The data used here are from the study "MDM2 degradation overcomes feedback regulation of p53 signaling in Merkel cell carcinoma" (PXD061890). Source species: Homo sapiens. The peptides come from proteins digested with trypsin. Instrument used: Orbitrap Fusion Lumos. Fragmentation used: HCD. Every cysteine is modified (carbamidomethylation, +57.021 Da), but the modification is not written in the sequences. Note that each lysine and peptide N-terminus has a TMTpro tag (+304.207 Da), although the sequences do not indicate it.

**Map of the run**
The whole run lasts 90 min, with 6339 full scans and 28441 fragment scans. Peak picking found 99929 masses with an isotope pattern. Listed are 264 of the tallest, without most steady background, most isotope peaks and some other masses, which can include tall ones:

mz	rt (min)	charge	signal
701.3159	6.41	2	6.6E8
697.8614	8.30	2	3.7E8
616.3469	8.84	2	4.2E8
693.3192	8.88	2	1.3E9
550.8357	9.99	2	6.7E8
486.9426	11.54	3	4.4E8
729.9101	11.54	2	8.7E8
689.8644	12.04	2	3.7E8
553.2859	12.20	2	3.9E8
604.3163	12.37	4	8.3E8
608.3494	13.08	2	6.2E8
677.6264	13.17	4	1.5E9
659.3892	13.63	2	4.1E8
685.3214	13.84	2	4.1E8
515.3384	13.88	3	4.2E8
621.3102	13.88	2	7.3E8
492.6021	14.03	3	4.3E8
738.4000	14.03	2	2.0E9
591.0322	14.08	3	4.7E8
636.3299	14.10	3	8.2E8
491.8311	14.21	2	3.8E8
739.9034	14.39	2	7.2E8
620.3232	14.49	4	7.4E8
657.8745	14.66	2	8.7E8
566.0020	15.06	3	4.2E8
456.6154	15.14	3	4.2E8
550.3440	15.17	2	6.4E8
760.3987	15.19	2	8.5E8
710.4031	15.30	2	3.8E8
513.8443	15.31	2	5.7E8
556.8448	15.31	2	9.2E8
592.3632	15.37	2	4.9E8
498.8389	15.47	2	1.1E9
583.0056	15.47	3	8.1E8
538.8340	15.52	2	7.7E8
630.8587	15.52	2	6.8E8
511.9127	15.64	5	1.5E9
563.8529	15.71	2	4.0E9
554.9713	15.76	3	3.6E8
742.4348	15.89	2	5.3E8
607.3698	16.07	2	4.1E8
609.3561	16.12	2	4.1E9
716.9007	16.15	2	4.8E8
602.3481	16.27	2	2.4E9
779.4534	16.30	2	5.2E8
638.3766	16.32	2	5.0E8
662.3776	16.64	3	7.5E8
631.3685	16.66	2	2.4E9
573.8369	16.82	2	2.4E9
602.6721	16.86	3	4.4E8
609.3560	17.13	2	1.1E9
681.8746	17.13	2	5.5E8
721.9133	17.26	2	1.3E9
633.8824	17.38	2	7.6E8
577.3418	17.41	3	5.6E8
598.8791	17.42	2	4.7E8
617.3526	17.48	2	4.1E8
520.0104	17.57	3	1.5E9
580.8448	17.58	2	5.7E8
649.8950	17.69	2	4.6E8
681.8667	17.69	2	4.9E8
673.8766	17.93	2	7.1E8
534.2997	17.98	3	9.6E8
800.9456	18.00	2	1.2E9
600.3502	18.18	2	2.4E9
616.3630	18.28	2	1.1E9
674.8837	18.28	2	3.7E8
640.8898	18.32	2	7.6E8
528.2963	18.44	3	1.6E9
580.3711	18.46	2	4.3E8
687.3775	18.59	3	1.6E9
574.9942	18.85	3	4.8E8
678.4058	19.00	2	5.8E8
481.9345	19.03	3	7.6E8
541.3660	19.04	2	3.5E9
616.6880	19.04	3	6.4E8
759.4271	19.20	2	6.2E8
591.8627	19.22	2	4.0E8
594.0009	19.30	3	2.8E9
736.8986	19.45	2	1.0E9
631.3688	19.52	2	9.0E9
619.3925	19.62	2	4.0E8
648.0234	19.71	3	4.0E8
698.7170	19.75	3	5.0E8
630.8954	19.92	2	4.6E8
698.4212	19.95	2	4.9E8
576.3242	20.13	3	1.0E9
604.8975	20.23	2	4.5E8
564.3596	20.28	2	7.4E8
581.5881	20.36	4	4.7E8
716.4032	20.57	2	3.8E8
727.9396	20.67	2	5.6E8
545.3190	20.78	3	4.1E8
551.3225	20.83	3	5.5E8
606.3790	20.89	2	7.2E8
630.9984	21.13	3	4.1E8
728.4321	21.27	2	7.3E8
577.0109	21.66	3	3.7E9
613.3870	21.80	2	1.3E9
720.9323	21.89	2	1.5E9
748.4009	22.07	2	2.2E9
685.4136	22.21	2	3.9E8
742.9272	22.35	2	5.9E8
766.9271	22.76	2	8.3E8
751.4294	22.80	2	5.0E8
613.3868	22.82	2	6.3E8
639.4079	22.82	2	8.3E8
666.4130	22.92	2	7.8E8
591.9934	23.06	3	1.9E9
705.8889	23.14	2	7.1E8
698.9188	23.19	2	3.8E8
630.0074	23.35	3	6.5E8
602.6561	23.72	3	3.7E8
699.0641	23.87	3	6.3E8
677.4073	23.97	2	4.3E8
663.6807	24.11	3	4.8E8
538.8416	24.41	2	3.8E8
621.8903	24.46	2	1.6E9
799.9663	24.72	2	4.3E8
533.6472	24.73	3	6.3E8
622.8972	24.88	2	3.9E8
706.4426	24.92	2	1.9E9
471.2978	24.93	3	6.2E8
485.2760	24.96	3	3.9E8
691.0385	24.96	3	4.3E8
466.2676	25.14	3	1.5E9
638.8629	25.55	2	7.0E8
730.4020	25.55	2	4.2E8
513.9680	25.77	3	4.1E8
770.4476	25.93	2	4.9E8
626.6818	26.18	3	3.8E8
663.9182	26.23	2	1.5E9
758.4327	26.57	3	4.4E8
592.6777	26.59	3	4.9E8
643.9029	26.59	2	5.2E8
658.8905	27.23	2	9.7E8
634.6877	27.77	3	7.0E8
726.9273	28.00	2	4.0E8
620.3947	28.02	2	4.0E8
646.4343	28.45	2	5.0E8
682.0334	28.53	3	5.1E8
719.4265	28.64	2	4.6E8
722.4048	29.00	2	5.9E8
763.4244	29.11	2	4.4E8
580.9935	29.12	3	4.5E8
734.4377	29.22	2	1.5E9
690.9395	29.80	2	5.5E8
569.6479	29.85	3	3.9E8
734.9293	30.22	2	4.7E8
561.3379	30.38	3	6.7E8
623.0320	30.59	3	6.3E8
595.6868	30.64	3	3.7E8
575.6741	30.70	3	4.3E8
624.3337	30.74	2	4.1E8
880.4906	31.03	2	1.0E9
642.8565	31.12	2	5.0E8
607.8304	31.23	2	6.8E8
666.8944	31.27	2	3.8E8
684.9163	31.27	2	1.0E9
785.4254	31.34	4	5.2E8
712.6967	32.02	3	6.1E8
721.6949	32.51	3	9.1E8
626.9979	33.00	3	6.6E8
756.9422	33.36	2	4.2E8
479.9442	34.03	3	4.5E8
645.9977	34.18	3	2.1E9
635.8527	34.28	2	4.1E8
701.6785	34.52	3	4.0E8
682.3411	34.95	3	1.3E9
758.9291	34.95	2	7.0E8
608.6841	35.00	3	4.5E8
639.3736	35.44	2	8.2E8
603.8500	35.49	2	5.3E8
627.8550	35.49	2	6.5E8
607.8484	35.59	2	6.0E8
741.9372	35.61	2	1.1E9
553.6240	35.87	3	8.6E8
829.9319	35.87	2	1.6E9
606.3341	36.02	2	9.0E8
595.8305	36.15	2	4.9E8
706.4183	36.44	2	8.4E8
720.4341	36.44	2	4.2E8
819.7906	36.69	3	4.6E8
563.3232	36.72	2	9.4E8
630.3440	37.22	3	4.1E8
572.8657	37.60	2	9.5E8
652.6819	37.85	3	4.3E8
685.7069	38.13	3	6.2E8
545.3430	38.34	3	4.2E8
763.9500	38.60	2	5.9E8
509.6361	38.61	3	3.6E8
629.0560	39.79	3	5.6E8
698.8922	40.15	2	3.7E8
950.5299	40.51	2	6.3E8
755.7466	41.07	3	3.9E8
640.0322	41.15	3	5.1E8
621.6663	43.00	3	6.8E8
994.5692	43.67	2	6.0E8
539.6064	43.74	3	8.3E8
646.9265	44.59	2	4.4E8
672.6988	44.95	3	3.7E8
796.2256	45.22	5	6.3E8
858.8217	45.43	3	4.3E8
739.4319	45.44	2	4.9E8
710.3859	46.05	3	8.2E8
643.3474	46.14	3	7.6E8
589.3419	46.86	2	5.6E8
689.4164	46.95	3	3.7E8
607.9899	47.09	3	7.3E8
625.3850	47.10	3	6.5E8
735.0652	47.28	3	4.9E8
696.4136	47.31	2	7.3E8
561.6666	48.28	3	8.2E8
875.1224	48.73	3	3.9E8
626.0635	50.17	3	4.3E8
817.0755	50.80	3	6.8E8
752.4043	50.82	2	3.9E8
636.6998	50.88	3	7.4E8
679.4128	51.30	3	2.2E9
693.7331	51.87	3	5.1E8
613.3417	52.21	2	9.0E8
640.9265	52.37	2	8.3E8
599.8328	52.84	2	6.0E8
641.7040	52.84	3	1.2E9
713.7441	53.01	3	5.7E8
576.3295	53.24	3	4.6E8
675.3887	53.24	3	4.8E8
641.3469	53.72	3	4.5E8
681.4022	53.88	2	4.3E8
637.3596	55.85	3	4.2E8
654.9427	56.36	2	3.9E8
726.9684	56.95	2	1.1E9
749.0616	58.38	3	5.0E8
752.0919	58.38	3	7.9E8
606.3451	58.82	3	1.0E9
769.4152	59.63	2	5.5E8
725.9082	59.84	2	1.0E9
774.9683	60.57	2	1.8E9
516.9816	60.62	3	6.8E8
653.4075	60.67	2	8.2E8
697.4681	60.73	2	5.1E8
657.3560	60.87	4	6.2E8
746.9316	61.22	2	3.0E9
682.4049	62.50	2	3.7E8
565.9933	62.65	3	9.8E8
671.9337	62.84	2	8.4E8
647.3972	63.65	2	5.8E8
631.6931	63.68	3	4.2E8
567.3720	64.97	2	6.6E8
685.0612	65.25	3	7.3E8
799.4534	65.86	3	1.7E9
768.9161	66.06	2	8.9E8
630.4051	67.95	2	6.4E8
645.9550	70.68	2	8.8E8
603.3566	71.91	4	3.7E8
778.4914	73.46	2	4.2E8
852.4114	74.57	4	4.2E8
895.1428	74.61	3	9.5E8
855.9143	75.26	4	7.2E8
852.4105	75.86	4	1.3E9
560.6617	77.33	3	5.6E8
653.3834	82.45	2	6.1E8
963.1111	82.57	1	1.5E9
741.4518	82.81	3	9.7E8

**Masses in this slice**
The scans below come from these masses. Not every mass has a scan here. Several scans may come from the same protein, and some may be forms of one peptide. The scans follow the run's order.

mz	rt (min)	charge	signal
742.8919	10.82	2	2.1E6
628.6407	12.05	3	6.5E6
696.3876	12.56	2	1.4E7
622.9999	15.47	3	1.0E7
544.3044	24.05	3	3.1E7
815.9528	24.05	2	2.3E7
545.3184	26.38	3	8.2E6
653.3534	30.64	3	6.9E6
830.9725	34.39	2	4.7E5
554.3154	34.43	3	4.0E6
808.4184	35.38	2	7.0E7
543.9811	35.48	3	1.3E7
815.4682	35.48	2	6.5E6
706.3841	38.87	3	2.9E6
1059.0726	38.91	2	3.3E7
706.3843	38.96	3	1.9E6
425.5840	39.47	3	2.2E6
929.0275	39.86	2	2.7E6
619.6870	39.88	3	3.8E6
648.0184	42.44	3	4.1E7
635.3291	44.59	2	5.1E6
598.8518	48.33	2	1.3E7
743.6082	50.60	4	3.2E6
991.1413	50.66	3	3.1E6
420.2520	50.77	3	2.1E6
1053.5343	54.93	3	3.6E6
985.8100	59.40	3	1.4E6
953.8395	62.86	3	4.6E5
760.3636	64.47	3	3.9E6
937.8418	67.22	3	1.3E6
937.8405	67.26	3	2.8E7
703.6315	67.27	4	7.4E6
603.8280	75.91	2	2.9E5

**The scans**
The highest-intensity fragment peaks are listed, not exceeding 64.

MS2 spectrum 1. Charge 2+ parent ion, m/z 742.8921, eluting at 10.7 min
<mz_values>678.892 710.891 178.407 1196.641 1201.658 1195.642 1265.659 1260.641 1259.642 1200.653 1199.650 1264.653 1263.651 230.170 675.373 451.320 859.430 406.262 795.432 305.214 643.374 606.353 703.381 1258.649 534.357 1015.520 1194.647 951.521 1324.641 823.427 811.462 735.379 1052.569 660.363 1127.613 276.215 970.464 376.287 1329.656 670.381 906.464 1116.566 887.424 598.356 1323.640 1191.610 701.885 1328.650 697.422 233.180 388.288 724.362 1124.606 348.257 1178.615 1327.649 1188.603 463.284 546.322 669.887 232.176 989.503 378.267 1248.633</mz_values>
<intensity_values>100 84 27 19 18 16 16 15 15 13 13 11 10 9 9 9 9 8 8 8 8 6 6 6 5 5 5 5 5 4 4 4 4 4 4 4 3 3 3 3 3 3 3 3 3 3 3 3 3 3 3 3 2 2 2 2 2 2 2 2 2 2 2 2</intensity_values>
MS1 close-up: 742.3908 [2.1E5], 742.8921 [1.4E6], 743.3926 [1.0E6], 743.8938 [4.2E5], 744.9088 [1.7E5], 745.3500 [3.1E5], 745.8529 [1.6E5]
Identified fragments: 451.320 y(1) | 598.356 y(2) | 406.262 b(1) | 463.284 b(2) | 724.362 b(4) | 887.424 b(5) | 534.357 y(2)-CH4SO | 697.422 y(3)-CH4SO | 811.462 y(4)-CH4SO | 1015.520 y(6)-CH4SO | 546.322 b(3)-CH4SO | 660.363 b(4)-CH4SO | 823.427 b(5)-CH4SO | 970.464 b(6)-CH4SO | 378.267 a(1) | 859.430 a(5) | 710.891 p-CH4SO++ | 305.214 cleaved tag
Peptide candidates:
* TGM[+15.9949]NYM[+15.9949]K 90%
Source protein: Cohesin subunit SA-1 (STAG1, Q8WVM7)

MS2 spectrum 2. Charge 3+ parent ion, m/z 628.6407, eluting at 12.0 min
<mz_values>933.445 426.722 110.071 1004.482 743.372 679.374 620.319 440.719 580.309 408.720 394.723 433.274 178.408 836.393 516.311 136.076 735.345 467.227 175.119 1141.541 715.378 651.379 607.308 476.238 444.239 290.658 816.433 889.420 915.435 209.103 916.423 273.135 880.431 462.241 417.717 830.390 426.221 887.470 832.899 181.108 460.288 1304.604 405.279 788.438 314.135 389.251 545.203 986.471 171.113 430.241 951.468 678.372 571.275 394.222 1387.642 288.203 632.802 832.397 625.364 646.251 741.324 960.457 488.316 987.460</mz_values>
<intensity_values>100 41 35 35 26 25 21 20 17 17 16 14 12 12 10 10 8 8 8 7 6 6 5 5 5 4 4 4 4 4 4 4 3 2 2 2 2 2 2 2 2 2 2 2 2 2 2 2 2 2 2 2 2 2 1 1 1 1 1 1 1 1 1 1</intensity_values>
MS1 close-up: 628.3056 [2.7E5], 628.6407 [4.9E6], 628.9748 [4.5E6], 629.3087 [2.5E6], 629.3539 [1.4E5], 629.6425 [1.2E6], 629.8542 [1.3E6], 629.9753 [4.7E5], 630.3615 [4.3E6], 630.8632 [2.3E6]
Identified fragments: 175.119 y(1) | 288.203 y(2) | 389.251 y(3) | 460.288 y(4) | 620.319 y(5) | 735.345 y(6) | 836.393 y(7) | 933.445 y(8) | 467.227 y(8)++ | 1004.482 y(9) | 1141.541 y(10) | 571.275 y(10)++ | 1304.604 y(11) | 433.274 b(1) | 580.309 b(2) | 743.372 b(3) | 880.431 b(4) | 440.719 b(4)++ | 951.468 b(5) | 476.238 b(5)++ | 632.802 b(8)++ | 915.435 y(8)-H2O | 916.423 y(8)-NH3 | 986.471 y(9)-H2O | 987.460 y(9)-NH3 | 1387.642 y(12)-CH4SO | 516.311 b(2)-CH4SO | 679.374 b(3)-CH4SO | 816.433 b(4)-CH4SO | 887.470 b(5)-CH4SO | 405.279 a(1) | 715.378 a(3) | 607.308 p-CH4SO+++ | 181.108 internal HA-CO | 209.103 internal HA | 314.135 internal PTD | 545.203 internal PTDCA | 646.251 internal PTDCAT | 110.071 H immonium | 136.076 Y immonium
Peptide candidates:
* QM[+15.9949]YHAPTDCATIR 99%
Source protein: E3 ubiquitin-protein ligase ARIH2 (ARIH2, O95376)

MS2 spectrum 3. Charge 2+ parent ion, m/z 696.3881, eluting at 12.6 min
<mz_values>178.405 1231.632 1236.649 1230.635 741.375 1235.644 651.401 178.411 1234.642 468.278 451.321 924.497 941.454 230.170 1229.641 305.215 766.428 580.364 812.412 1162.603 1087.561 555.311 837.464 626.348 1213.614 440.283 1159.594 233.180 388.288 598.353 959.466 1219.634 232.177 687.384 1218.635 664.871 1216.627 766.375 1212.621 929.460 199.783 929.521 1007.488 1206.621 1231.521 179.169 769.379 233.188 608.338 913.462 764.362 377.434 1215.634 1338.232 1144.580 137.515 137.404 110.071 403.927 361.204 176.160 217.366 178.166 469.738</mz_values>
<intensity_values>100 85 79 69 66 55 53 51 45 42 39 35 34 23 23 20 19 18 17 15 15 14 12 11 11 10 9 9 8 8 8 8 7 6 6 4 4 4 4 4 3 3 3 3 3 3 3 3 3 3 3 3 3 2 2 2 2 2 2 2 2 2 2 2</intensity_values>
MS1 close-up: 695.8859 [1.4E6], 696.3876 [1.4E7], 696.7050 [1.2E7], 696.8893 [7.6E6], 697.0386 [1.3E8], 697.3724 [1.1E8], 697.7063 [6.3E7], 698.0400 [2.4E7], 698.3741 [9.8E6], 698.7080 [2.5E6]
Identified fragments: 451.321 y(1) | 580.364 y(2) | 651.401 y(3) | 766.428 y(4) | 837.464 y(5) | 924.497 y(6) | 468.278 b(1) | 555.311 b(2) | 626.348 b(3) | 741.375 b(4) | 812.412 b(5) | 941.454 b(6) | 608.338 b(3)-H2O | 440.283 a(1) | 598.353 a(3) | 913.462 a(6) | 687.384 p-H2O++ | 305.215 cleaved tag
Peptide candidates:
* YSADAEK 99%
Source protein: Cohesin subunit SA-1 (STAG1, Q8WVM7)

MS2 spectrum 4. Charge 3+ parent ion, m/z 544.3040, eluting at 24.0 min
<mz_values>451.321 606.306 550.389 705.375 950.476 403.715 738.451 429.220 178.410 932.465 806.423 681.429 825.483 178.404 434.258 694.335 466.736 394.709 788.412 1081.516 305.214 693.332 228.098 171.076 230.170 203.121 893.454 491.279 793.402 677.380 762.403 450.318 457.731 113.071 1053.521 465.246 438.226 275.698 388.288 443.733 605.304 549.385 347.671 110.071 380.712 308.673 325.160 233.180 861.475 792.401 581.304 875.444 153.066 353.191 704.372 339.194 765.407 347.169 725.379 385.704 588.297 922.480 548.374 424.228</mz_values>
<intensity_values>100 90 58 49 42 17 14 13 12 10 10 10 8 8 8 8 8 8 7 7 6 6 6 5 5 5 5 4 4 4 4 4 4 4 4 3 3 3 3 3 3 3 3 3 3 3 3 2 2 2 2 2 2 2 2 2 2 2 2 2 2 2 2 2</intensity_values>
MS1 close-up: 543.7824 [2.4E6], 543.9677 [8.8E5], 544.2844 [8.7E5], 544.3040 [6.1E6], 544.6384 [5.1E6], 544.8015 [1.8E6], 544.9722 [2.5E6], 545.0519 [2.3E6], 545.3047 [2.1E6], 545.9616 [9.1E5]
Identified fragments: 451.321 y(1) | 550.389 y(2) | 275.698 y(2)++ | 681.429 y(3) | 738.451 y(4) | 825.483 y(5) | 434.258 b(1) | 491.279 b(2) | 606.306 b(3) | 705.375 b(4) | 806.423 b(5) | 893.454 b(6) | 950.476 b(7) | 1081.516 b(8) | 588.297 b(3)-H2O | 788.412 b(5)-H2O | 875.444 b(6)-H2O | 932.465 b(7)-H2O | 677.380 a(4) | 922.480 a(7) | 1053.521 a(8) | 305.214 cleaved tag
Peptide candidates:
* EGDVTSGMVK 99%
Source protein: Zinc finger RNA-binding protein (ZFR, Q96KR1)

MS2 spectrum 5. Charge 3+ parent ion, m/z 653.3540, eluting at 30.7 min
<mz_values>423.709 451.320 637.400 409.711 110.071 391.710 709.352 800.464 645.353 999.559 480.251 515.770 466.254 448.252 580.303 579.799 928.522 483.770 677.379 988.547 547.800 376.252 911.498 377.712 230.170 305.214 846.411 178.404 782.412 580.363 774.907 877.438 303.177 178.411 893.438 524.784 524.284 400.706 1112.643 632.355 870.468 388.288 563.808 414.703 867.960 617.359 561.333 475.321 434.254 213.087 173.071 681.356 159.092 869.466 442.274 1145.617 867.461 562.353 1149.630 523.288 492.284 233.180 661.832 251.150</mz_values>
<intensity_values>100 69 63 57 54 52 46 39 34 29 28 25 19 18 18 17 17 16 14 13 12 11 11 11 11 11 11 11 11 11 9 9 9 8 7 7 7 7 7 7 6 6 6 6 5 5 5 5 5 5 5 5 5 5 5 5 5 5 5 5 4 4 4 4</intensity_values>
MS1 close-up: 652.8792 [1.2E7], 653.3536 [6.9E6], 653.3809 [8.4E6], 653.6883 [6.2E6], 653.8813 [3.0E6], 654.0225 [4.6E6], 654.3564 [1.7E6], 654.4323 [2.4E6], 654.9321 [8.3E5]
Identified fragments: 451.320 y(1) | 637.400 y(2) | 800.464 y(3) | 928.522 y(4) | 999.559 y(5) | 1112.643 y(6) | 376.252 b(1) | 523.288 b(2) | 580.303 b(3) | 709.352 b(4) | 846.411 b(5) | 423.709 b(5)++ | 480.251 b(6)++ | 515.770 b(7)++ | 579.799 b(8)++ | 911.498 y(4)-NH3 | 681.356 y(8)-NH3++ | 645.353 b(4)-CH4SO | 782.412 b(5)-CH4SO | 414.703 b(5)-H2O++ | 251.150 internal HL | 110.071 H immonium | 159.092 W immonium | 305.214 cleaved tag
Peptide candidates:
* AM[+15.9949]GEHLAQYWK 99%
Source protein: ATPase MORC2 (MORC2, Q9Y6X9)

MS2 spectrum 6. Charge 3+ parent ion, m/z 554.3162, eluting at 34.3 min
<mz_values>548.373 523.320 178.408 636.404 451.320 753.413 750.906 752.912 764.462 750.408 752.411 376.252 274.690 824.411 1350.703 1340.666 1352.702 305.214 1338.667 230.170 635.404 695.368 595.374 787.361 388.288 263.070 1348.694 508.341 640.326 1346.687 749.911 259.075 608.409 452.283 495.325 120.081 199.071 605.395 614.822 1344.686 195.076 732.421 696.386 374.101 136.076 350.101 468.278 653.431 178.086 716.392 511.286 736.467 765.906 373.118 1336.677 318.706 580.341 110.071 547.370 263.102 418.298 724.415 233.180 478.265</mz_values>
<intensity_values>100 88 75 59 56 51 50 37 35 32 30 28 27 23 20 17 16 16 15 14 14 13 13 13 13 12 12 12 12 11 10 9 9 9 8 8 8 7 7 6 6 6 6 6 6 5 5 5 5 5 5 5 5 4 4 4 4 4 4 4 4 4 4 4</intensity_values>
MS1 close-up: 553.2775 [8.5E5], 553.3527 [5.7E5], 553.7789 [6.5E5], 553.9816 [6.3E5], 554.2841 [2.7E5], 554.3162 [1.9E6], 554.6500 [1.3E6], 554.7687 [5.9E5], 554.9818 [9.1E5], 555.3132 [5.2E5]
Identified fragments: 451.320 y(1) | 548.373 y(2) | 274.690 y(2)++ | 635.404 y(3) | 376.252 b(1) | 523.320 b(2) | 636.404 b(3) | 764.462 b(4) | 732.421 y(4)-H2O | 495.325 a(2) | 608.409 a(3) | 736.467 a(4) | 350.101 internal M[+15.9949]DS | 120.081 F immonium | 305.214 cleaved tag
Peptide candidates:
* AFLQM[+15.9949]DSPK 90%
Source protein: Serine/threonine-protein kinase Sgk3 (SGK3, Q96BR1)

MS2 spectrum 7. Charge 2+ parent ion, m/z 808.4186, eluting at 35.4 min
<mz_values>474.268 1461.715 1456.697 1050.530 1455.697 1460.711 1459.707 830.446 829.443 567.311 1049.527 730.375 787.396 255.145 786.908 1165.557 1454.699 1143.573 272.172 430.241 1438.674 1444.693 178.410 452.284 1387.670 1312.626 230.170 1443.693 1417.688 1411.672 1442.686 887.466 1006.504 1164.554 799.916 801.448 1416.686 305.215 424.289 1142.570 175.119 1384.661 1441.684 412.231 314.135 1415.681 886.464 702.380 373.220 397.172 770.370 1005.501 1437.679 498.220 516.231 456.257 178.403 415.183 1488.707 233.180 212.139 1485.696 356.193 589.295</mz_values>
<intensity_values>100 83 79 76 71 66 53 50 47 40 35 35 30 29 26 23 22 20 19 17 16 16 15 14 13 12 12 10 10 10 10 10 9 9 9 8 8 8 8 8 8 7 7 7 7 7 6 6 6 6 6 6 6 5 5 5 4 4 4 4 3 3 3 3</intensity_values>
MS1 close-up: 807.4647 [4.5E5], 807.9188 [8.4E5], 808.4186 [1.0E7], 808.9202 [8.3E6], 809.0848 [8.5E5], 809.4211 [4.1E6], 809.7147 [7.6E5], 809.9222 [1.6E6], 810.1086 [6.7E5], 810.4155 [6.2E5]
Identified fragments: 175.119 y(1) | 272.172 y(2) | 373.220 y(3) | 474.268 y(4) | 589.295 y(5) | 787.396 y(7) | 886.464 y(8) | 1049.527 y(9) | 1164.554 y(10) | 452.284 b(1) | 567.311 b(2) | 730.375 b(3) | 829.443 b(4) | 1142.570 b(7) | 255.145 y(2)-NH3 | 356.193 y(3)-NH3 | 456.257 y(4)-H2O | 770.370 y(7)-NH3 | 424.289 a(1) | 702.380 a(3) | 801.448 a(4) | 314.135 internal PTD | 415.183 internal PTDT | 516.231 internal PTDTT | 305.215 cleaved tag | 830.446 b(4) isotope
Peptide candidates:
* FDYVPTDTTPR 99%
Source protein: ATPase MORC2 (MORC2, Q9Y6X9)

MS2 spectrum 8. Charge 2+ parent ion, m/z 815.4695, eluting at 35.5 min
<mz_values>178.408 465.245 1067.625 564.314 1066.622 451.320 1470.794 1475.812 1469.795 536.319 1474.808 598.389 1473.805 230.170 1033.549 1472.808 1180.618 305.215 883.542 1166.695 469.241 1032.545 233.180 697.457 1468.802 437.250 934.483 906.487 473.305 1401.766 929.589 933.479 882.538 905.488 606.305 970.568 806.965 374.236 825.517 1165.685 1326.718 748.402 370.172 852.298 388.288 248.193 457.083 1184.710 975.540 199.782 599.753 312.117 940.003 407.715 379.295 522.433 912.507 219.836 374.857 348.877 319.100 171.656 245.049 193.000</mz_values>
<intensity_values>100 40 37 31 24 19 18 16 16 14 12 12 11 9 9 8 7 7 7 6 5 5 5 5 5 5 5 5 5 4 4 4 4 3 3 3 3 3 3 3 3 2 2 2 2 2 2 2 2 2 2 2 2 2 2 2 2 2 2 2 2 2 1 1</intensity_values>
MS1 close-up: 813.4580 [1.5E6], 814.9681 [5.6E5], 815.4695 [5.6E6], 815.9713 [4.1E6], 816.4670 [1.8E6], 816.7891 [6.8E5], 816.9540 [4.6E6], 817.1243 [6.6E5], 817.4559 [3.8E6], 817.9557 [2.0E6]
Identified fragments: 451.320 y(1) | 598.389 y(2) | 697.457 y(3) | 825.517 y(5) | 882.538 y(6) | 1066.622 y(8) | 1165.685 y(9) | 465.245 b(1) | 564.314 b(2) | 748.402 b(4) | 933.479 b(7) | 1032.545 b(8) | 437.250 a(1) | 536.319 a(2) | 905.488 a(7) | 370.172 internal PSGGA | 469.241 internal PSGGAV | 305.215 cleaved tag | 934.483 b(7) isotope
Peptide candidates:
* CVPSGGAVFK 99%
Source protein: Cilia- and flagella-associated protein 298 (CFAP298, P57076)

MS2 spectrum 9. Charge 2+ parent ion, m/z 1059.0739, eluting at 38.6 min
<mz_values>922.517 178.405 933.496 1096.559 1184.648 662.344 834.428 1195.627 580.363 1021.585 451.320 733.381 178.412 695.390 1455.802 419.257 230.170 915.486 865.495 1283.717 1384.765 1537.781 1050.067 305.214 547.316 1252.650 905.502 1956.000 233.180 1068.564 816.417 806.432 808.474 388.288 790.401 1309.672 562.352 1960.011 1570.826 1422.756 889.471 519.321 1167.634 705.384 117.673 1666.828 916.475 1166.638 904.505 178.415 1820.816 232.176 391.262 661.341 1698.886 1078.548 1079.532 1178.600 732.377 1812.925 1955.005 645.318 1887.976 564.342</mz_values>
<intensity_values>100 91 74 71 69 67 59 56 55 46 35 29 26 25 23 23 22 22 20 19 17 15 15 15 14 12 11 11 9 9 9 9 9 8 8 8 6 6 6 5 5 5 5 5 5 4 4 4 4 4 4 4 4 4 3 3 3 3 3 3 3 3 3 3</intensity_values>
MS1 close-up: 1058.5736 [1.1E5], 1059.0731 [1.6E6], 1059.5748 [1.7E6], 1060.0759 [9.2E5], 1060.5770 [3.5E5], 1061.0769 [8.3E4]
Identified fragments: 451.320 y(1) | 580.363 y(2) | 695.390 y(3) | 808.474 y(4) | 865.495 y(5) | 922.517 y(6) | 1021.585 y(7) | 1184.648 y(8) | 1283.717 y(9) | 1384.765 y(10) | 1455.802 y(11) | 1570.826 y(12) | 1698.886 y(13) | 419.257 b(1) | 547.316 b(2) | 662.344 b(3) | 733.381 b(4) | 834.428 b(5) | 933.496 b(6) | 1096.559 b(7) | 1195.627 b(8) | 1252.650 b(9) | 1309.672 b(10) | 1422.756 b(11) | 1537.781 b(12) | 1666.828 b(13) | 562.352 y(2)-H2O | 904.505 y(6)-H2O | 1166.638 y(8)-H2O | 645.318 b(3)-NH3 | 816.417 b(5)-H2O | 915.486 b(6)-H2O | 916.475 b(6)-NH3 | 1078.548 b(7)-H2O | 1079.532 b(7)-NH3 | 1178.600 b(8)-NH3 | 391.262 a(1) | 519.321 a(2) | 705.384 a(4) | 806.432 a(5) | 905.502 a(6) | 1068.564 a(7) | 1167.634 a(8) | 1050.067 p-H2O++ | 305.214 cleaved tag
Peptide candidates:
* NQDATVYVGGLDEK 99%
Source protein: Splicing factor 3B subunit 4 (SF3B4, Q15427)

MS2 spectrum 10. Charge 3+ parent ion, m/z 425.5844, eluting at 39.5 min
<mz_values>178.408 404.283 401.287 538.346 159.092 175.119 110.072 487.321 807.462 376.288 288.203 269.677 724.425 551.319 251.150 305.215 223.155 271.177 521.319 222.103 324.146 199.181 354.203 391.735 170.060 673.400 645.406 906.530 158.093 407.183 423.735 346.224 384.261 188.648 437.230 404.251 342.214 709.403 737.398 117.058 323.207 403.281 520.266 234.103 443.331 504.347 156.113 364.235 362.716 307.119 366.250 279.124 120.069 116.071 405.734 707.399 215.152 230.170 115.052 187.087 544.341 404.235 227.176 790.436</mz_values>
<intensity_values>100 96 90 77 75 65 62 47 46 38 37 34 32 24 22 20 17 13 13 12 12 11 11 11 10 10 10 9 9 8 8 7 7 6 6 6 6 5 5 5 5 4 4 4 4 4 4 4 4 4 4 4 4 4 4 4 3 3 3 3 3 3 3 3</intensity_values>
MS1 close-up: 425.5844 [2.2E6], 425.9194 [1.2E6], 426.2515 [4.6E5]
Identified fragments: 175.119 y(1) | 288.203 y(2) | 401.287 y(3) | 538.346 y(4) | 269.677 y(4)++ | 724.425 y(5) | 362.716 y(5)++ | 404.283 b(1) | 551.319 b(2) | 737.398 b(3) | 158.093 y(1)-NH3 | 271.177 y(2)-NH3 | 384.261 y(3)-NH3 | 521.319 y(4)-NH3 | 707.399 y(5)-NH3 | 354.203 y(5)-NH3++ | 807.462 y(6)-CH4SO | 487.321 b(2)-CH4SO | 673.400 b(3)-CH4SO | 376.288 a(1) | 709.403 a(3) | 404.251 p-CH4SO+++ | 199.181 internal LL-CO | 223.155 internal HL-CO | 227.176 internal LL | 251.150 internal HL | 324.146 internal WH | 364.235 internal HLL | 437.230 internal WHL | 110.072 H immonium | 159.092 W immonium | 305.215 cleaved tag
Peptide candidates:
* VM[+15.9949]WHLLR 99%
Source protein: F-box/LRR-repeat protein 12 (FBXL12, Q9NXK8)

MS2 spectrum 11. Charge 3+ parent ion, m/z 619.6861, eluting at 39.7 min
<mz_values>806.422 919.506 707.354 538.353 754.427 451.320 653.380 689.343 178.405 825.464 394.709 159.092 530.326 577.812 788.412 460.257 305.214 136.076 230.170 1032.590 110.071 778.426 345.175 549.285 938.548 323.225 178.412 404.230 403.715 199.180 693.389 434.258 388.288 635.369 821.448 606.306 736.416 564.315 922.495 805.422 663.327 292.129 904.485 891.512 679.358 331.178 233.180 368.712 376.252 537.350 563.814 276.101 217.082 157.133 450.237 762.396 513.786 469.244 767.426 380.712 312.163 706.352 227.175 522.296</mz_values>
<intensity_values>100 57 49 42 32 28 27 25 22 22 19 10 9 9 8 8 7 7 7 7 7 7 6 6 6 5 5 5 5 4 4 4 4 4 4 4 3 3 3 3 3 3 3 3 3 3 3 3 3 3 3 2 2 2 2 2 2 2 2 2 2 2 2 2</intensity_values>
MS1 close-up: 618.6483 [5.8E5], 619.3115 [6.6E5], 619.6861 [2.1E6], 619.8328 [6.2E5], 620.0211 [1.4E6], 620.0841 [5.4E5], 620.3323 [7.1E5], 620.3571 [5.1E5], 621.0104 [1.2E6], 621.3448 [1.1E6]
Identified fragments: 451.320 y(1) | 538.353 y(2) | 653.380 y(3) | 754.427 y(4) | 825.464 y(5) | 938.548 y(6) | 434.258 b(1) | 549.285 b(2) | 606.306 b(3) | 707.354 b(4) | 806.422 b(5) | 919.506 b(6) | 1032.590 b(7) | 635.369 y(3)-H2O | 736.416 y(4)-H2O | 368.712 y(4)-H2O++ | 404.230 y(5)-H2O++ | 689.343 b(4)-H2O | 788.412 b(5)-H2O | 679.358 a(4) | 778.426 a(5) | 891.512 a(6) | 199.180 internal LL-CO | 217.082 internal TD | 227.175 internal LL | 305.214 cleaved tag
Peptide candidates:
* EDGTVLLATDSK 99%
Source protein: Nuclear receptor subfamily 2 group C member 2 (NR2C2, P49116)

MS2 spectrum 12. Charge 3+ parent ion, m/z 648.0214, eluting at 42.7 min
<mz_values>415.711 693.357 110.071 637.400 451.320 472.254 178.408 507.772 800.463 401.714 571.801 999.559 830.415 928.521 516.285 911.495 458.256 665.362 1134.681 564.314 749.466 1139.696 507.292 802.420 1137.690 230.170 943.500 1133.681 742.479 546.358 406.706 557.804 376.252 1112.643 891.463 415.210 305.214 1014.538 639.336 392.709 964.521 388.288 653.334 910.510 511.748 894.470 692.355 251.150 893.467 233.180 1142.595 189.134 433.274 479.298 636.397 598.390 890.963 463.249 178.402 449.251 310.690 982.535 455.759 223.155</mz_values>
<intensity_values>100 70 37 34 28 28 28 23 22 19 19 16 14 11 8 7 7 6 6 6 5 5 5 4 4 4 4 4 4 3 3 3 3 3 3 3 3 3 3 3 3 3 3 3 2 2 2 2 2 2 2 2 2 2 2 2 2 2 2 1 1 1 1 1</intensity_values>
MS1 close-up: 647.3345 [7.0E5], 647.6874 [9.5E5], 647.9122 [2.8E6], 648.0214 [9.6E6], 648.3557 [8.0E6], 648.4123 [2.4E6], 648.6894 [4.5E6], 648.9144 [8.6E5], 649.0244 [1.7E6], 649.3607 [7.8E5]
Relative to scan 5, the neutral mass is about 16.00 Da lighter. Shared peaks include scan 5's b(1), y(1), y(2), y(3), y(4), y(5) and y(6). Moved by the same mass, divided by the ion's charge: scan 5's b(2) to 507.292, b(3) to 564.314, b(4) to 693.357, b(5) to 830.415, b(5)++ to 415.711.
Identified fragments: 451.320 y(1) | 637.400 y(2) | 800.463 y(3) | 928.521 y(4) | 999.559 y(5) | 1112.643 y(6) | 376.252 b(1) | 507.292 b(2) | 564.314 b(3) | 693.357 b(4) | 830.415 b(5) | 415.711 b(5)++ | 943.500 b(6) | 472.254 b(6)++ | 1014.538 b(7) | 507.772 b(7)++ | 1142.595 b(8) | 571.801 b(8)++ | 653.334 b(9)++ | 310.690 y(2)-NH3++ | 910.510 y(4)-H2O | 911.495 y(4)-NH3 | 982.535 y(5)-NH3 | 406.706 b(5)-H2O++ | 463.249 b(6)-H2O++ | 479.298 a(2) | 665.362 a(4) | 802.420 a(5) | 223.155 internal HL-CO | 251.150 internal HL | 110.071 H immonium | 305.214 cleaved tag
Peptide candidates:
* AMGEHLAQYWK 99%
Source protein: ATPase MORC2 (MORC2, Q9Y6X9)

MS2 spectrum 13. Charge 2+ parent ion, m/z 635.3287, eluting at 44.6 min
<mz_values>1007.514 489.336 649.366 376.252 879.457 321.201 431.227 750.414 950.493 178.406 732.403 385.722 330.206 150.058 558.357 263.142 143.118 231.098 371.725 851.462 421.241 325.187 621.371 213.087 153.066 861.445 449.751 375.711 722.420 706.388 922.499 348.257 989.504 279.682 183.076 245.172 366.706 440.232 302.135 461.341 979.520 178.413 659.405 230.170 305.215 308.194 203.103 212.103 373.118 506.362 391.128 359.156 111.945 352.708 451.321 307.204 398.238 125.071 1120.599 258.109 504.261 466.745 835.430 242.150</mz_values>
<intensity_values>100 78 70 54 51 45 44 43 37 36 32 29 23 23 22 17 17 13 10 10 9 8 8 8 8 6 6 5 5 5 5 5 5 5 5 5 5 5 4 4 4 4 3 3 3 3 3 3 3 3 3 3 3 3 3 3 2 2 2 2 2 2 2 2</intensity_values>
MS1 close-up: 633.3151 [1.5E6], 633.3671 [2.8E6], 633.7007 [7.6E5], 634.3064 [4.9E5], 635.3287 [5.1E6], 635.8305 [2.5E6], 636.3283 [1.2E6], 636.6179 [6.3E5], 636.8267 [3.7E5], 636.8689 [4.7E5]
Identified fragments: 150.058 y(1) | 263.142 y(2) | 376.252 b(1) | 489.336 b(2) | 649.366 b(3) | 750.414 b(4) | 879.457 b(5) | 950.493 b(6) | 1007.514 b(7) | 1120.599 b(8) | 732.403 b(4)-H2O | 861.445 b(5)-H2O | 989.504 b(7)-H2O | 348.257 a(1) | 461.341 a(2) | 621.371 a(3) | 722.420 a(4) | 851.462 a(5) | 922.499 a(6) | 979.520 a(7) | 203.103 internal TE-CO | 213.087 internal TE-H2O | 231.098 internal TE | 242.150 internal AGL | 258.109 internal EAG | 302.135 internal TEA | 359.156 internal TEAG | 373.118 internal CTE-H2O | 391.128 internal CTE | 305.215 cleaved tag
Peptide candidates:
* AICTEAGLM 99%
Source protein: 26S proteasome regulatory subunit 4 (PSMC1, P62191)

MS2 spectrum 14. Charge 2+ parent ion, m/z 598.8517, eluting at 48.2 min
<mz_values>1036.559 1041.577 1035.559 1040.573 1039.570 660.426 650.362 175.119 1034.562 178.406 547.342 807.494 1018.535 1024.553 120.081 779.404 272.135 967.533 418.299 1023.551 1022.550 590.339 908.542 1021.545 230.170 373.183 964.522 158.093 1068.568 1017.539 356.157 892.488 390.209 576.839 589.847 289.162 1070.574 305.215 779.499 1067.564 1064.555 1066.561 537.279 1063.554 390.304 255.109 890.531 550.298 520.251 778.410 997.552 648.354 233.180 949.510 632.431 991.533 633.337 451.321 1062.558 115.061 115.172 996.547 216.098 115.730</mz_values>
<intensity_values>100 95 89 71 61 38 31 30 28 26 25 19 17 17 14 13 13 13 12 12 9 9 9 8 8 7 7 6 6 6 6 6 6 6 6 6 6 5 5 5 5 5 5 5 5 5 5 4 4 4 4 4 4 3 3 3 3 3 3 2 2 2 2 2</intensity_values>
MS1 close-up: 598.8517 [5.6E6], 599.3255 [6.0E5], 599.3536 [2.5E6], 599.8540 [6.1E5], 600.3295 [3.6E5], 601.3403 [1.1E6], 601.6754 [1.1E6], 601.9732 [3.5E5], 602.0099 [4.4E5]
Identified fragments: 175.119 y(1) | 289.162 y(2) | 390.209 y(3) | 537.279 y(4) | 650.362 y(5) | 779.404 y(6) | 418.299 b(1) | 547.342 b(2) | 660.426 b(3) | 807.494 b(4) | 908.542 b(5) | 158.093 y(1)-NH3 | 272.135 y(2)-NH3 | 373.183 y(3)-NH3 | 520.251 y(4)-NH3 | 633.337 y(5)-NH3 | 890.531 b(5)-H2O | 390.304 a(1) | 632.431 a(3) | 779.499 a(4) | 589.847 p-H2O++ | 590.339 p-NH3++ | 120.081 F immonium | 305.215 cleaved tag
Peptide candidates:
* LELFTNR 99%
Source protein: Cohesin subunit SA-1 (STAG1, Q8WVM7)

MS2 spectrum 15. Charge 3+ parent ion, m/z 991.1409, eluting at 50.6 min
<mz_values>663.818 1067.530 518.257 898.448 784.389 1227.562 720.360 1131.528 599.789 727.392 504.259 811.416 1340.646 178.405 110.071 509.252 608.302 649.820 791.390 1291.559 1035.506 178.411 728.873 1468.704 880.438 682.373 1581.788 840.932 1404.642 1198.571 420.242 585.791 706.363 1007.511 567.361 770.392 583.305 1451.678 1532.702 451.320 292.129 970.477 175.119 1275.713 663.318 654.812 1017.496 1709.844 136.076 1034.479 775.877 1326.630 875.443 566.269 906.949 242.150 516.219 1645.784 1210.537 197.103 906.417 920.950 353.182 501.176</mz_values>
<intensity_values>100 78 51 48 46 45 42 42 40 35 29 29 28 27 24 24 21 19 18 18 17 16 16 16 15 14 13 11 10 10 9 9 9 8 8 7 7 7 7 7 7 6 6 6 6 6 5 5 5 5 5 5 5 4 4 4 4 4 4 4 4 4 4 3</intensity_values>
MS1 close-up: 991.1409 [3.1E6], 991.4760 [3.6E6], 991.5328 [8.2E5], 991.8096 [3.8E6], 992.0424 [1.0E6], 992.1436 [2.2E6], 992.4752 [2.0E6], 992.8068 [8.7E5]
Identified fragments: 175.119 y(1) | 791.390 y(6) | 906.417 y(7) | 1034.479 y(9) | 1131.528 y(10) | 566.269 y(10)++ | 1291.559 y(11) | 1404.642 y(12) | 1532.702 y(13) | 1645.784 y(14) | 420.242 b(1) | 583.305 b(2) | 682.373 b(3) | 811.416 b(4) | 898.448 b(5) | 1035.506 b(6) | 518.257 b(6)++ | 1198.571 b(7) | 599.789 b(7)++ | 1326.630 b(8) | 663.818 b(8)++ | 720.360 b(9)++ | 784.389 b(10)++ | 840.932 b(11)++ | 920.950 b(12)++ | 567.361 y(5)-CH4SO | 727.392 y(6)-CH4SO | 970.477 y(9)-CH4SO | 1067.530 y(10)-CH4SO | 1227.562 y(11)-CH4SO | 1340.646 y(12)-CH4SO | 1468.704 y(13)-CH4SO | 1581.788 y(14)-CH4SO | 1709.844 y(15)-CH4SO | 880.438 b(5)-H2O | 1017.496 b(6)-H2O | 509.252 b(6)-H2O++ | 654.812 b(8)-H2O++ | 775.877 b(10)-NH3++ | 1007.511 a(6) | 242.150 internal QL | 292.129 internal YQ | 501.176 internal PGADC | 516.219 internal SHYQ | 110.071 H immonium | 136.076 Y immonium
Peptide candidates:
* DYVESHYQLQLCPGADCPM[+15.9949]VIR 99%
Source protein: E3 ubiquitin-protein ligase ARIH2 (ARIH2, O95376)

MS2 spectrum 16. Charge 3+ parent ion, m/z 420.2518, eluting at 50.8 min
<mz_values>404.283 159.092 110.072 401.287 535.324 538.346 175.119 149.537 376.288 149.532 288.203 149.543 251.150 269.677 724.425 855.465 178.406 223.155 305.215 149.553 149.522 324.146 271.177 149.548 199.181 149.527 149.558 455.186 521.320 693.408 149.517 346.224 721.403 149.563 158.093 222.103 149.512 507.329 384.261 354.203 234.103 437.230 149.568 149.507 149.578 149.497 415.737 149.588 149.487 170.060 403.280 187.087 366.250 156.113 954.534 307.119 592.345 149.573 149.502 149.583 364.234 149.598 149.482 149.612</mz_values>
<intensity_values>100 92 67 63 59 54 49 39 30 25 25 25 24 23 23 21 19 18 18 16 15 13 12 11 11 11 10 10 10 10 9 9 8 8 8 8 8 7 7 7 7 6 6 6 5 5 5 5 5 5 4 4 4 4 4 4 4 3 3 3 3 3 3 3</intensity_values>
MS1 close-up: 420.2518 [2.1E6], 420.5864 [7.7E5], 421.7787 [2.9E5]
Relative to scan 10, this peptide measures about 16.00 Da lighter. Recurring here: scan 10's b(1), y(1), y(2), y(3), y(4), y(4)++ and y(5). Moved by the same mass: scan 10's b(2) to 535.324, b(3) to 721.403.
Identified fragments: 175.119 y(1) | 288.203 y(2) | 401.287 y(3) | 538.346 y(4) | 269.677 y(4)++ | 724.425 y(5) | 855.465 y(6) | 404.283 b(1) | 535.324 b(2) | 721.403 b(3) | 158.093 y(1)-NH3 | 271.177 y(2)-NH3 | 384.261 y(3)-NH3 | 521.320 y(4)-NH3 | 354.203 y(5)-NH3++ | 376.288 a(1) | 507.329 a(2) | 693.408 a(3) | 223.155 internal HL-CO | 251.150 internal HL | 324.146 internal WH | 364.234 internal HLL | 437.230 internal WHL | 455.186 internal MWH | 110.072 H immonium | 159.092 W immonium | 305.215 cleaved tag
Peptide candidates:
* VMWHLLR 99%
Source protein: F-box/LRR-repeat protein 12 (FBXL12, Q9NXK8)

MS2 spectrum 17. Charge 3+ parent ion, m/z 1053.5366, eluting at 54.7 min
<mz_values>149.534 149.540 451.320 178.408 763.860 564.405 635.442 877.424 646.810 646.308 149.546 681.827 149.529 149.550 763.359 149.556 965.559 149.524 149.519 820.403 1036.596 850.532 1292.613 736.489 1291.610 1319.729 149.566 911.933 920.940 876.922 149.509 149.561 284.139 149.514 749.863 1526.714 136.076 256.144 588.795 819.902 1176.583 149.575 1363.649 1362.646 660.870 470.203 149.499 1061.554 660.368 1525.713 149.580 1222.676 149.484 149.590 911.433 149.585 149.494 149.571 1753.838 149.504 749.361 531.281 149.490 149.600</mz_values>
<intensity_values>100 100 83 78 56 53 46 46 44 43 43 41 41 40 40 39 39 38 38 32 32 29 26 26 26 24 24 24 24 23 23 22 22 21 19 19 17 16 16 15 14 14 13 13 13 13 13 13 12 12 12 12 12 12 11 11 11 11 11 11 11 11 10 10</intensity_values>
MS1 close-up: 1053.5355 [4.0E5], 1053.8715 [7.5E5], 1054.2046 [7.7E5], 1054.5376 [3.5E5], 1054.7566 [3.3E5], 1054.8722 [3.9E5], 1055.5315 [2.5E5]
Identified fragments: 451.320 y(1) | 564.405 y(2) | 635.442 y(3) | 736.489 y(4) | 850.532 y(5) | 965.559 y(6) | 1036.596 y(7) | 1222.676 y(8) | 1319.729 y(9) | 660.368 y(9)++ | 1061.554 b(6) | 531.281 b(6)++ | 1176.583 b(7) | 588.795 b(7)++ | 1291.610 b(8) | 646.308 b(8)++ | 1362.646 b(9) | 681.827 b(9)++ | 1525.713 b(10) | 763.359 b(10)++ | 819.902 b(11)++ | 876.922 b(12)++ | 911.433 b(13)-H2O++ | 911.933 b(13)-NH3++ | 470.203 internal PWAD | 136.076 Y immonium | 646.810 b(8)++ isotope | 660.870 y(9)++ isotope | 763.860 b(10)++ isotope | 877.424 b(12)++ isotope | 1292.613 b(8) isotope | 1363.649 b(9) isotope | 1526.714 b(10) isotope
Peptide candidates:
* RLEENDDDAYLNSPWADNTALK 99%
Source protein: Cilia- and flagella-associated protein 298 (CFAP298, P57076)

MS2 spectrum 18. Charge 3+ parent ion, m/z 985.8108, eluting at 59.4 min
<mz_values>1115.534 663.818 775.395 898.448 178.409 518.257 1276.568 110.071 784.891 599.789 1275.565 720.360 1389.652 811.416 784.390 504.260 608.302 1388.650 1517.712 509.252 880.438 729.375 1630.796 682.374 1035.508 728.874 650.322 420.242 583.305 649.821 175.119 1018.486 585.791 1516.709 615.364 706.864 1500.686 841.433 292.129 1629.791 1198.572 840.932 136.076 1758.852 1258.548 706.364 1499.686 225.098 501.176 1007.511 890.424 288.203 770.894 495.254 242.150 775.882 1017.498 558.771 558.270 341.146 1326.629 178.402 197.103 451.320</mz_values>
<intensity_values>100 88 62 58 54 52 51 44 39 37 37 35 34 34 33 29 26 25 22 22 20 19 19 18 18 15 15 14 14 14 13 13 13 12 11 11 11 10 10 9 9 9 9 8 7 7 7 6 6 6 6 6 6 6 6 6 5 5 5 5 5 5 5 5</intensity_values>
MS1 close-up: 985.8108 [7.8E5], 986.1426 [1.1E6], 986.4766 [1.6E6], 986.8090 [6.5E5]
Relative to scan 15, the neutral mass is about 15.99 Da lighter. The peaks in common include scan 15's b(7), b(7)++, b(8), b(8)++, b(9)++, b(10)++, b(11)++ and y(1). Shifted by that mass, divided by the ion's charge: that scan's y(6) to 775.395, y(7) to 890.424, y(9) to 1018.486, y(10) to 1115.534, y(10)++ to 558.270.
Identified fragments: 175.119 y(1) | 288.203 y(2) | 615.364 y(5) | 775.395 y(6) | 890.424 y(7) | 1018.486 y(9) | 1115.534 y(10) | 558.270 y(10)++ | 1275.565 y(11) | 1388.650 y(12) | 1516.709 y(13) | 1629.791 y(14) | 420.242 b(1) | 583.305 b(2) | 682.374 b(3) | 811.416 b(4) | 898.448 b(5) | 1035.508 b(6) | 518.257 b(6)++ | 1198.572 b(7) | 599.789 b(7)++ | 1326.629 b(8) | 663.818 b(8)++ | 720.360 b(9)++ | 784.390 b(10)++ | 840.932 b(11)++ | 1258.548 y(11)-NH3 | 1499.686 y(13)-NH3 | 880.438 b(5)-H2O | 1017.498 b(6)-H2O | 509.252 b(6)-H2O++ | 775.882 b(10)-NH3++ | 1276.568 b(19)-NH3++ | 1007.511 a(6) | 197.103 internal SH-CO | 225.098 internal SH | 242.150 internal QL | 292.129 internal YQ | 341.146 internal PGAD | 501.176 internal PGADC | 110.071 H immonium | 136.076 Y immonium | 558.771 y(10)++ isotope | 784.891 b(10)++ isotope | 841.433 b(11)++ isotope | 1389.652 y(12) isotope | 1500.686 y(13)-NH3 isotope
Peptide candidates:
* DYVESHYQLQLCPGADCPMVIR 99%
Source protein: E3 ubiquitin-protein ligase ARIH2 (ARIH2, O95376)

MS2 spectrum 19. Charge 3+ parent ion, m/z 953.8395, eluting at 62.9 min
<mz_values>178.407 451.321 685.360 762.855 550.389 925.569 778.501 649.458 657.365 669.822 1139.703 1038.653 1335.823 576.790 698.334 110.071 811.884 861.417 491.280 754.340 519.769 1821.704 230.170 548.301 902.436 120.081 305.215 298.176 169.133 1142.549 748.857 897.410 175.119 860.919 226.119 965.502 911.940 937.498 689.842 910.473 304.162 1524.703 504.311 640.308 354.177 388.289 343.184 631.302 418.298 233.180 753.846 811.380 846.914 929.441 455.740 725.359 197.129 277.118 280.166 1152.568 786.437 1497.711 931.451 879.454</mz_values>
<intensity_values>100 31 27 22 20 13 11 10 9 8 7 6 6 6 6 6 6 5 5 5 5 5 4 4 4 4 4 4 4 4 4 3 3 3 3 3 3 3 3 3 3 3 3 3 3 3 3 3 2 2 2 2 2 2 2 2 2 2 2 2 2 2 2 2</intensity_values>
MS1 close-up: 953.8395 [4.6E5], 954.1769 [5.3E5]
Identified fragments: 451.321 y(1) | 550.389 y(2) | 649.458 y(3) | 778.501 y(4) | 925.569 y(5) | 1038.653 y(6) | 1139.703 y(7) | 1335.823 y(9) | 491.280 b(2) | 548.301 b(3) | 685.360 b(4) | 343.184 b(4)++ | 910.473 b(6) | 455.740 b(6)++ | 519.769 b(7)++ | 1152.568 b(8) | 576.790 b(8)++ | 669.822 b(10)++ | 698.334 b(11)++ | 1524.703 b(12) | 762.855 b(12)++ | 811.380 b(13)++ | 860.919 b(14)++ | 753.846 b(12)-H2O++ | 754.340 b(12)-NH3++ | 902.436 b(15)-H2O++ | 657.365 a(4) | 169.133 internal PV-CO | 197.129 internal PV | 226.119 internal PQ | 277.118 internal FE | 280.166 internal PVT-H2O | 298.176 internal PVT | 354.177 internal PQQ | 110.071 H immonium | 120.081 F immonium | 305.215 cleaved tag | 861.417 b(14)++ isotope
Peptide candidates:
* AN[+0.9840]GHPQQNGEGEPVTLFEVVK 98%
Source protein: Cohesin subunit SA-1 (STAG1, Q8WVM7)

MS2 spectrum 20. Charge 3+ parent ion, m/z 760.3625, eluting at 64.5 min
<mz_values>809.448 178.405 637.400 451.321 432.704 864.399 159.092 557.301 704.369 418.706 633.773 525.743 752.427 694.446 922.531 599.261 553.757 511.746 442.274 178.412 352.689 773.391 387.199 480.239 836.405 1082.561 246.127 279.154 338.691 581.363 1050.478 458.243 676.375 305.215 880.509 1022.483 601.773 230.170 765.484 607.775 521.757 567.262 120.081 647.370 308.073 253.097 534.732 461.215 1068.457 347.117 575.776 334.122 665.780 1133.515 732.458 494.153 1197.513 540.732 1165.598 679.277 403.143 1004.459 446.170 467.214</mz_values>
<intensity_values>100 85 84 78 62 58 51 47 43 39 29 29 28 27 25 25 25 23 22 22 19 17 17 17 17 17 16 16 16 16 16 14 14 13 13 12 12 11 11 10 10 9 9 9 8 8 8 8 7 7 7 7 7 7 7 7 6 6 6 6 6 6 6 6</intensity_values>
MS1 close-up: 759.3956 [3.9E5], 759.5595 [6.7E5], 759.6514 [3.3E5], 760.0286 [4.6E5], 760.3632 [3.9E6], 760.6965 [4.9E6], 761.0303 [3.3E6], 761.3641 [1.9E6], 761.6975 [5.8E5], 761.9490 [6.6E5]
Identified fragments: 451.321 y(1) | 637.400 y(2) | 752.427 y(3) | 809.448 y(4) | 922.531 y(5) | 1082.561 y(6) | 442.274 b(1) | 557.301 b(2) | 279.154 b(2)++ | 704.369 b(3) | 352.689 b(3)++ | 864.399 b(4) | 432.704 b(4)++ | 1050.478 b(5) | 525.743 b(5)++ | 1197.513 b(6) | 599.261 b(6)++ | 679.277 b(7)++ | 1165.598 y(7)-CH4SO | 1133.515 b(6)-CH4SO | 676.375 a(3) | 836.405 a(4) | 1022.483 a(5) | 308.073 internal M[+15.9949]C | 334.122 internal WM[+15.9949] | 347.117 internal CW | 446.170 internal CLGD | 494.153 internal CWM[+15.9949] | 120.081 F immonium | 159.092 W immonium | 305.215 cleaved tag
Peptide candidates:
* HDFCWM[+15.9949]CLGDWK 99%
Source protein: E3 ubiquitin-protein ligase ARIH2 (ARIH2, O95376)

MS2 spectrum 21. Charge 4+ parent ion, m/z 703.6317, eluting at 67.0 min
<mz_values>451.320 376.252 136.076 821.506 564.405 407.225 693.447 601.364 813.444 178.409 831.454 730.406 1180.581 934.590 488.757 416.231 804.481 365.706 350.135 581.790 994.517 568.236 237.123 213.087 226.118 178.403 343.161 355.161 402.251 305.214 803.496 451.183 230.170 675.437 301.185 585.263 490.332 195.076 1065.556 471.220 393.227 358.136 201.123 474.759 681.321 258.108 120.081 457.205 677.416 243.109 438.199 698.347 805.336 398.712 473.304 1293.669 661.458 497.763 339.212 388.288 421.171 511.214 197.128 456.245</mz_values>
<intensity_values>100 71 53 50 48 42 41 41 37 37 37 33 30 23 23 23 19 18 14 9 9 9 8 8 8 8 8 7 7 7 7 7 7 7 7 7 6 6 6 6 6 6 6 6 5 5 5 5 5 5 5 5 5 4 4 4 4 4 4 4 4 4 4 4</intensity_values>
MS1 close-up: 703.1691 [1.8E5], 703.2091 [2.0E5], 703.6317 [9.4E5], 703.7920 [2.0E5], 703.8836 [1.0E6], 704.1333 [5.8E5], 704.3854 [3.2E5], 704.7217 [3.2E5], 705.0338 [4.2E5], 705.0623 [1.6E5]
Identified fragments: 451.320 y(1) | 564.405 y(2) | 693.447 y(3) | 821.506 y(4) | 934.590 y(5) | 376.252 b(1) | 473.304 b(2) | 601.364 b(3) | 730.406 b(4) | 831.454 b(5) | 994.517 b(6) | 1065.556 b(7) | 1180.581 b(8) | 1293.669 b(9) | 675.437 y(3)-H2O | 803.496 y(4)-H2O | 804.481 y(4)-NH3 | 402.251 y(4)-H2O++ | 813.444 b(5)-H2O | 226.118 internal PQ | 243.109 internal NQ | 258.108 internal QE | 343.161 internal LDN | 350.135 internal YAD | 355.161 internal PQE | 358.136 internal DNQ | 451.183 internal TYAD | 471.220 internal LDNQ | 136.076 Y immonium | 305.214 cleaved tag
Peptide candidates:
* APQETYADIGGLDNQIQEIK 99%
Source protein: 26S proteasome regulatory subunit 4 (PSMC1, P62191)

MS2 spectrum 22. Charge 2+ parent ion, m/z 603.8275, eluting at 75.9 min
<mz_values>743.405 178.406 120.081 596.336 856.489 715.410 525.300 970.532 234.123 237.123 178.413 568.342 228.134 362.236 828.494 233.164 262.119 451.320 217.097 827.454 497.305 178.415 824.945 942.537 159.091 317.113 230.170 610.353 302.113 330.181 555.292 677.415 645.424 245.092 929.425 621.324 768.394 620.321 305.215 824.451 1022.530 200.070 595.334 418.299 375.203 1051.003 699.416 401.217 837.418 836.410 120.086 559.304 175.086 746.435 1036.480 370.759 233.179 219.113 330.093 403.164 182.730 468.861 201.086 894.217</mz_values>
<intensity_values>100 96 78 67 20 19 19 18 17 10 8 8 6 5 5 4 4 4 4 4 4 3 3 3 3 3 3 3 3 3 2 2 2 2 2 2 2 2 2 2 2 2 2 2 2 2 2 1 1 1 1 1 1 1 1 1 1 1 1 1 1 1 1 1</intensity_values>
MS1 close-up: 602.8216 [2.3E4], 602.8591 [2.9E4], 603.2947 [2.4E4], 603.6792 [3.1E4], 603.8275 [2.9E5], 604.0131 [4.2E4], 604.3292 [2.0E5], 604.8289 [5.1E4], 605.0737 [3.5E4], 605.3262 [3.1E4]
Identified fragments: 237.123 y(2) | 362.236 b(1) | 525.300 b(2) | 596.336 b(3) | 743.405 b(4) | 856.489 b(5) | 970.532 b(6) | 219.113 y(2)-H2O | 497.305 a(2) | 568.342 a(3) | 715.410 a(4) | 828.494 a(5) | 942.537 a(6) | 228.134 internal IN | 234.123 internal NF-CO | 262.119 internal NF | 375.203 internal FIN | 120.081 F immonium | 305.215 cleaved tag
Peptide candidates:
* GYAFINFA 98%
Source protein: Splicing factor 3B subunit 4 (SF3B4, Q15427)

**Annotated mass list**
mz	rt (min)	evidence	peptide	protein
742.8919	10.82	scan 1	TGM[+15.9949]NYM[+15.9949]K	STAG1
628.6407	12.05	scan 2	QM[+15.9949]YHAPTDCATIR	ARIH2
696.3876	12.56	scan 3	YSADAEK	STAG1
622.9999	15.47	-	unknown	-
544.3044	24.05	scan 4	EGDVTSGMVK	ZFR
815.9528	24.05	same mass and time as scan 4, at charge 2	EGDVTSGMVK	ZFR
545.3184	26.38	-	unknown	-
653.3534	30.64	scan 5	AM[+15.9949]GEHLAQYWK	MORC2
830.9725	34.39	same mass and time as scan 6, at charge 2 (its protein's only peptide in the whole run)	AFLQM[+15.9949]DSPK	SGK3 (rests on one peptide)
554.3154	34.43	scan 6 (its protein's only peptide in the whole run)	AFLQM[+15.9949]DSPK	SGK3 (rests on one peptide)
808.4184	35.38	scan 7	FDYVPTDTTPR	MORC2
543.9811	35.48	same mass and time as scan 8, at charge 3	CVPSGGAVFK	CFAP298
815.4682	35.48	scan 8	CVPSGGAVFK	CFAP298
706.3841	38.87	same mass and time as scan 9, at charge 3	NQDATVYVGGLDEK	SF3B4
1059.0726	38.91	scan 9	NQDATVYVGGLDEK	SF3B4
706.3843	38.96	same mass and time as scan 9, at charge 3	NQDATVYVGGLDEK	SF3B4
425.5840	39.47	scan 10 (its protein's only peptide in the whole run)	VM[+15.9949]WHLLR	FBXL12 (rests on one peptide)
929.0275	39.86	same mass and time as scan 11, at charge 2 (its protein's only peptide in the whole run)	EDGTVLLATDSK	NR2C2 (rests on one peptide)
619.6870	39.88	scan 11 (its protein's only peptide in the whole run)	EDGTVLLATDSK	NR2C2 (rests on one peptide)
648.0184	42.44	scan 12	AMGEHLAQYWK	MORC2
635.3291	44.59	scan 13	AICTEAGLM	PSMC1
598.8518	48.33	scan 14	LELFTNR	STAG1
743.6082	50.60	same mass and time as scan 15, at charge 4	DYVESHYQLQLCPGADCPM[+15.9949]VIR	ARIH2
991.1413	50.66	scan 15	DYVESHYQLQLCPGADCPM[+15.9949]VIR	ARIH2
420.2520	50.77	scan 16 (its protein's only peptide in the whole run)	VMWHLLR	FBXL12 (rests on one peptide)
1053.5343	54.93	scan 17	RLEENDDDAYLNSPWADNTALK	CFAP298
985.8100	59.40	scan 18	DYVESHYQLQLCPGADCPMVIR	ARIH2
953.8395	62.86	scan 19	AN[+0.9840]GHPQQNGEGEPVTLFEVVK	STAG1
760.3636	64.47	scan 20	HDFCWM[+15.9949]CLGDWK	ARIH2
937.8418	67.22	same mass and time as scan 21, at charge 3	APQETYADIGGLDNQIQEIK	PSMC1
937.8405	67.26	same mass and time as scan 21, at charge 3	APQETYADIGGLDNQIQEIK	PSMC1
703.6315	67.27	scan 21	APQETYADIGGLDNQIQEIK	PSMC1
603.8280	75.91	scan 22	GYAFINFA	SF3B4

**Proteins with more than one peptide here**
- Scans 1, 3, 14 and 19: 4 peptides of Cohesin subunit SA-1 (STAG1, Q8WVM7). These scans cover residues 72-92, 367-373, 582-588 and 1171-1177 of its 1258 residues.
- Scans 2, 15, 18 and 20: 3 peptides of E3 ubiquitin-protein ligase ARIH2 (ARIH2, O95376). These scans cover residues 217-238, 262-274 and 320-331 of its 493 residues.
- Scans 5, 7 and 12: 2 peptides of ATPase MORC2 (MORC2, Q9Y6X9). These scans cover residues 442-452 and 828-838 of its 1032 residues.
- Scans 8 and 17: 2 peptides of Cilia- and flagella-associated protein 298 (CFAP298, P57076). These scans cover residues 83-92 and 255-276 of its 290 residues.
- Scans 9 and 22: 2 peptides of Splicing factor 3B subunit 4 (SF3B4, Q15427). These scans cover residues 10-23 and 143-150 of its 424 residues.
- Scans 13 and 21: 2 peptides of 26S proteasome regulatory subunit 4 (PSMC1, P62191). These scans cover residues 179-198 and 397-405 of its 440 residues.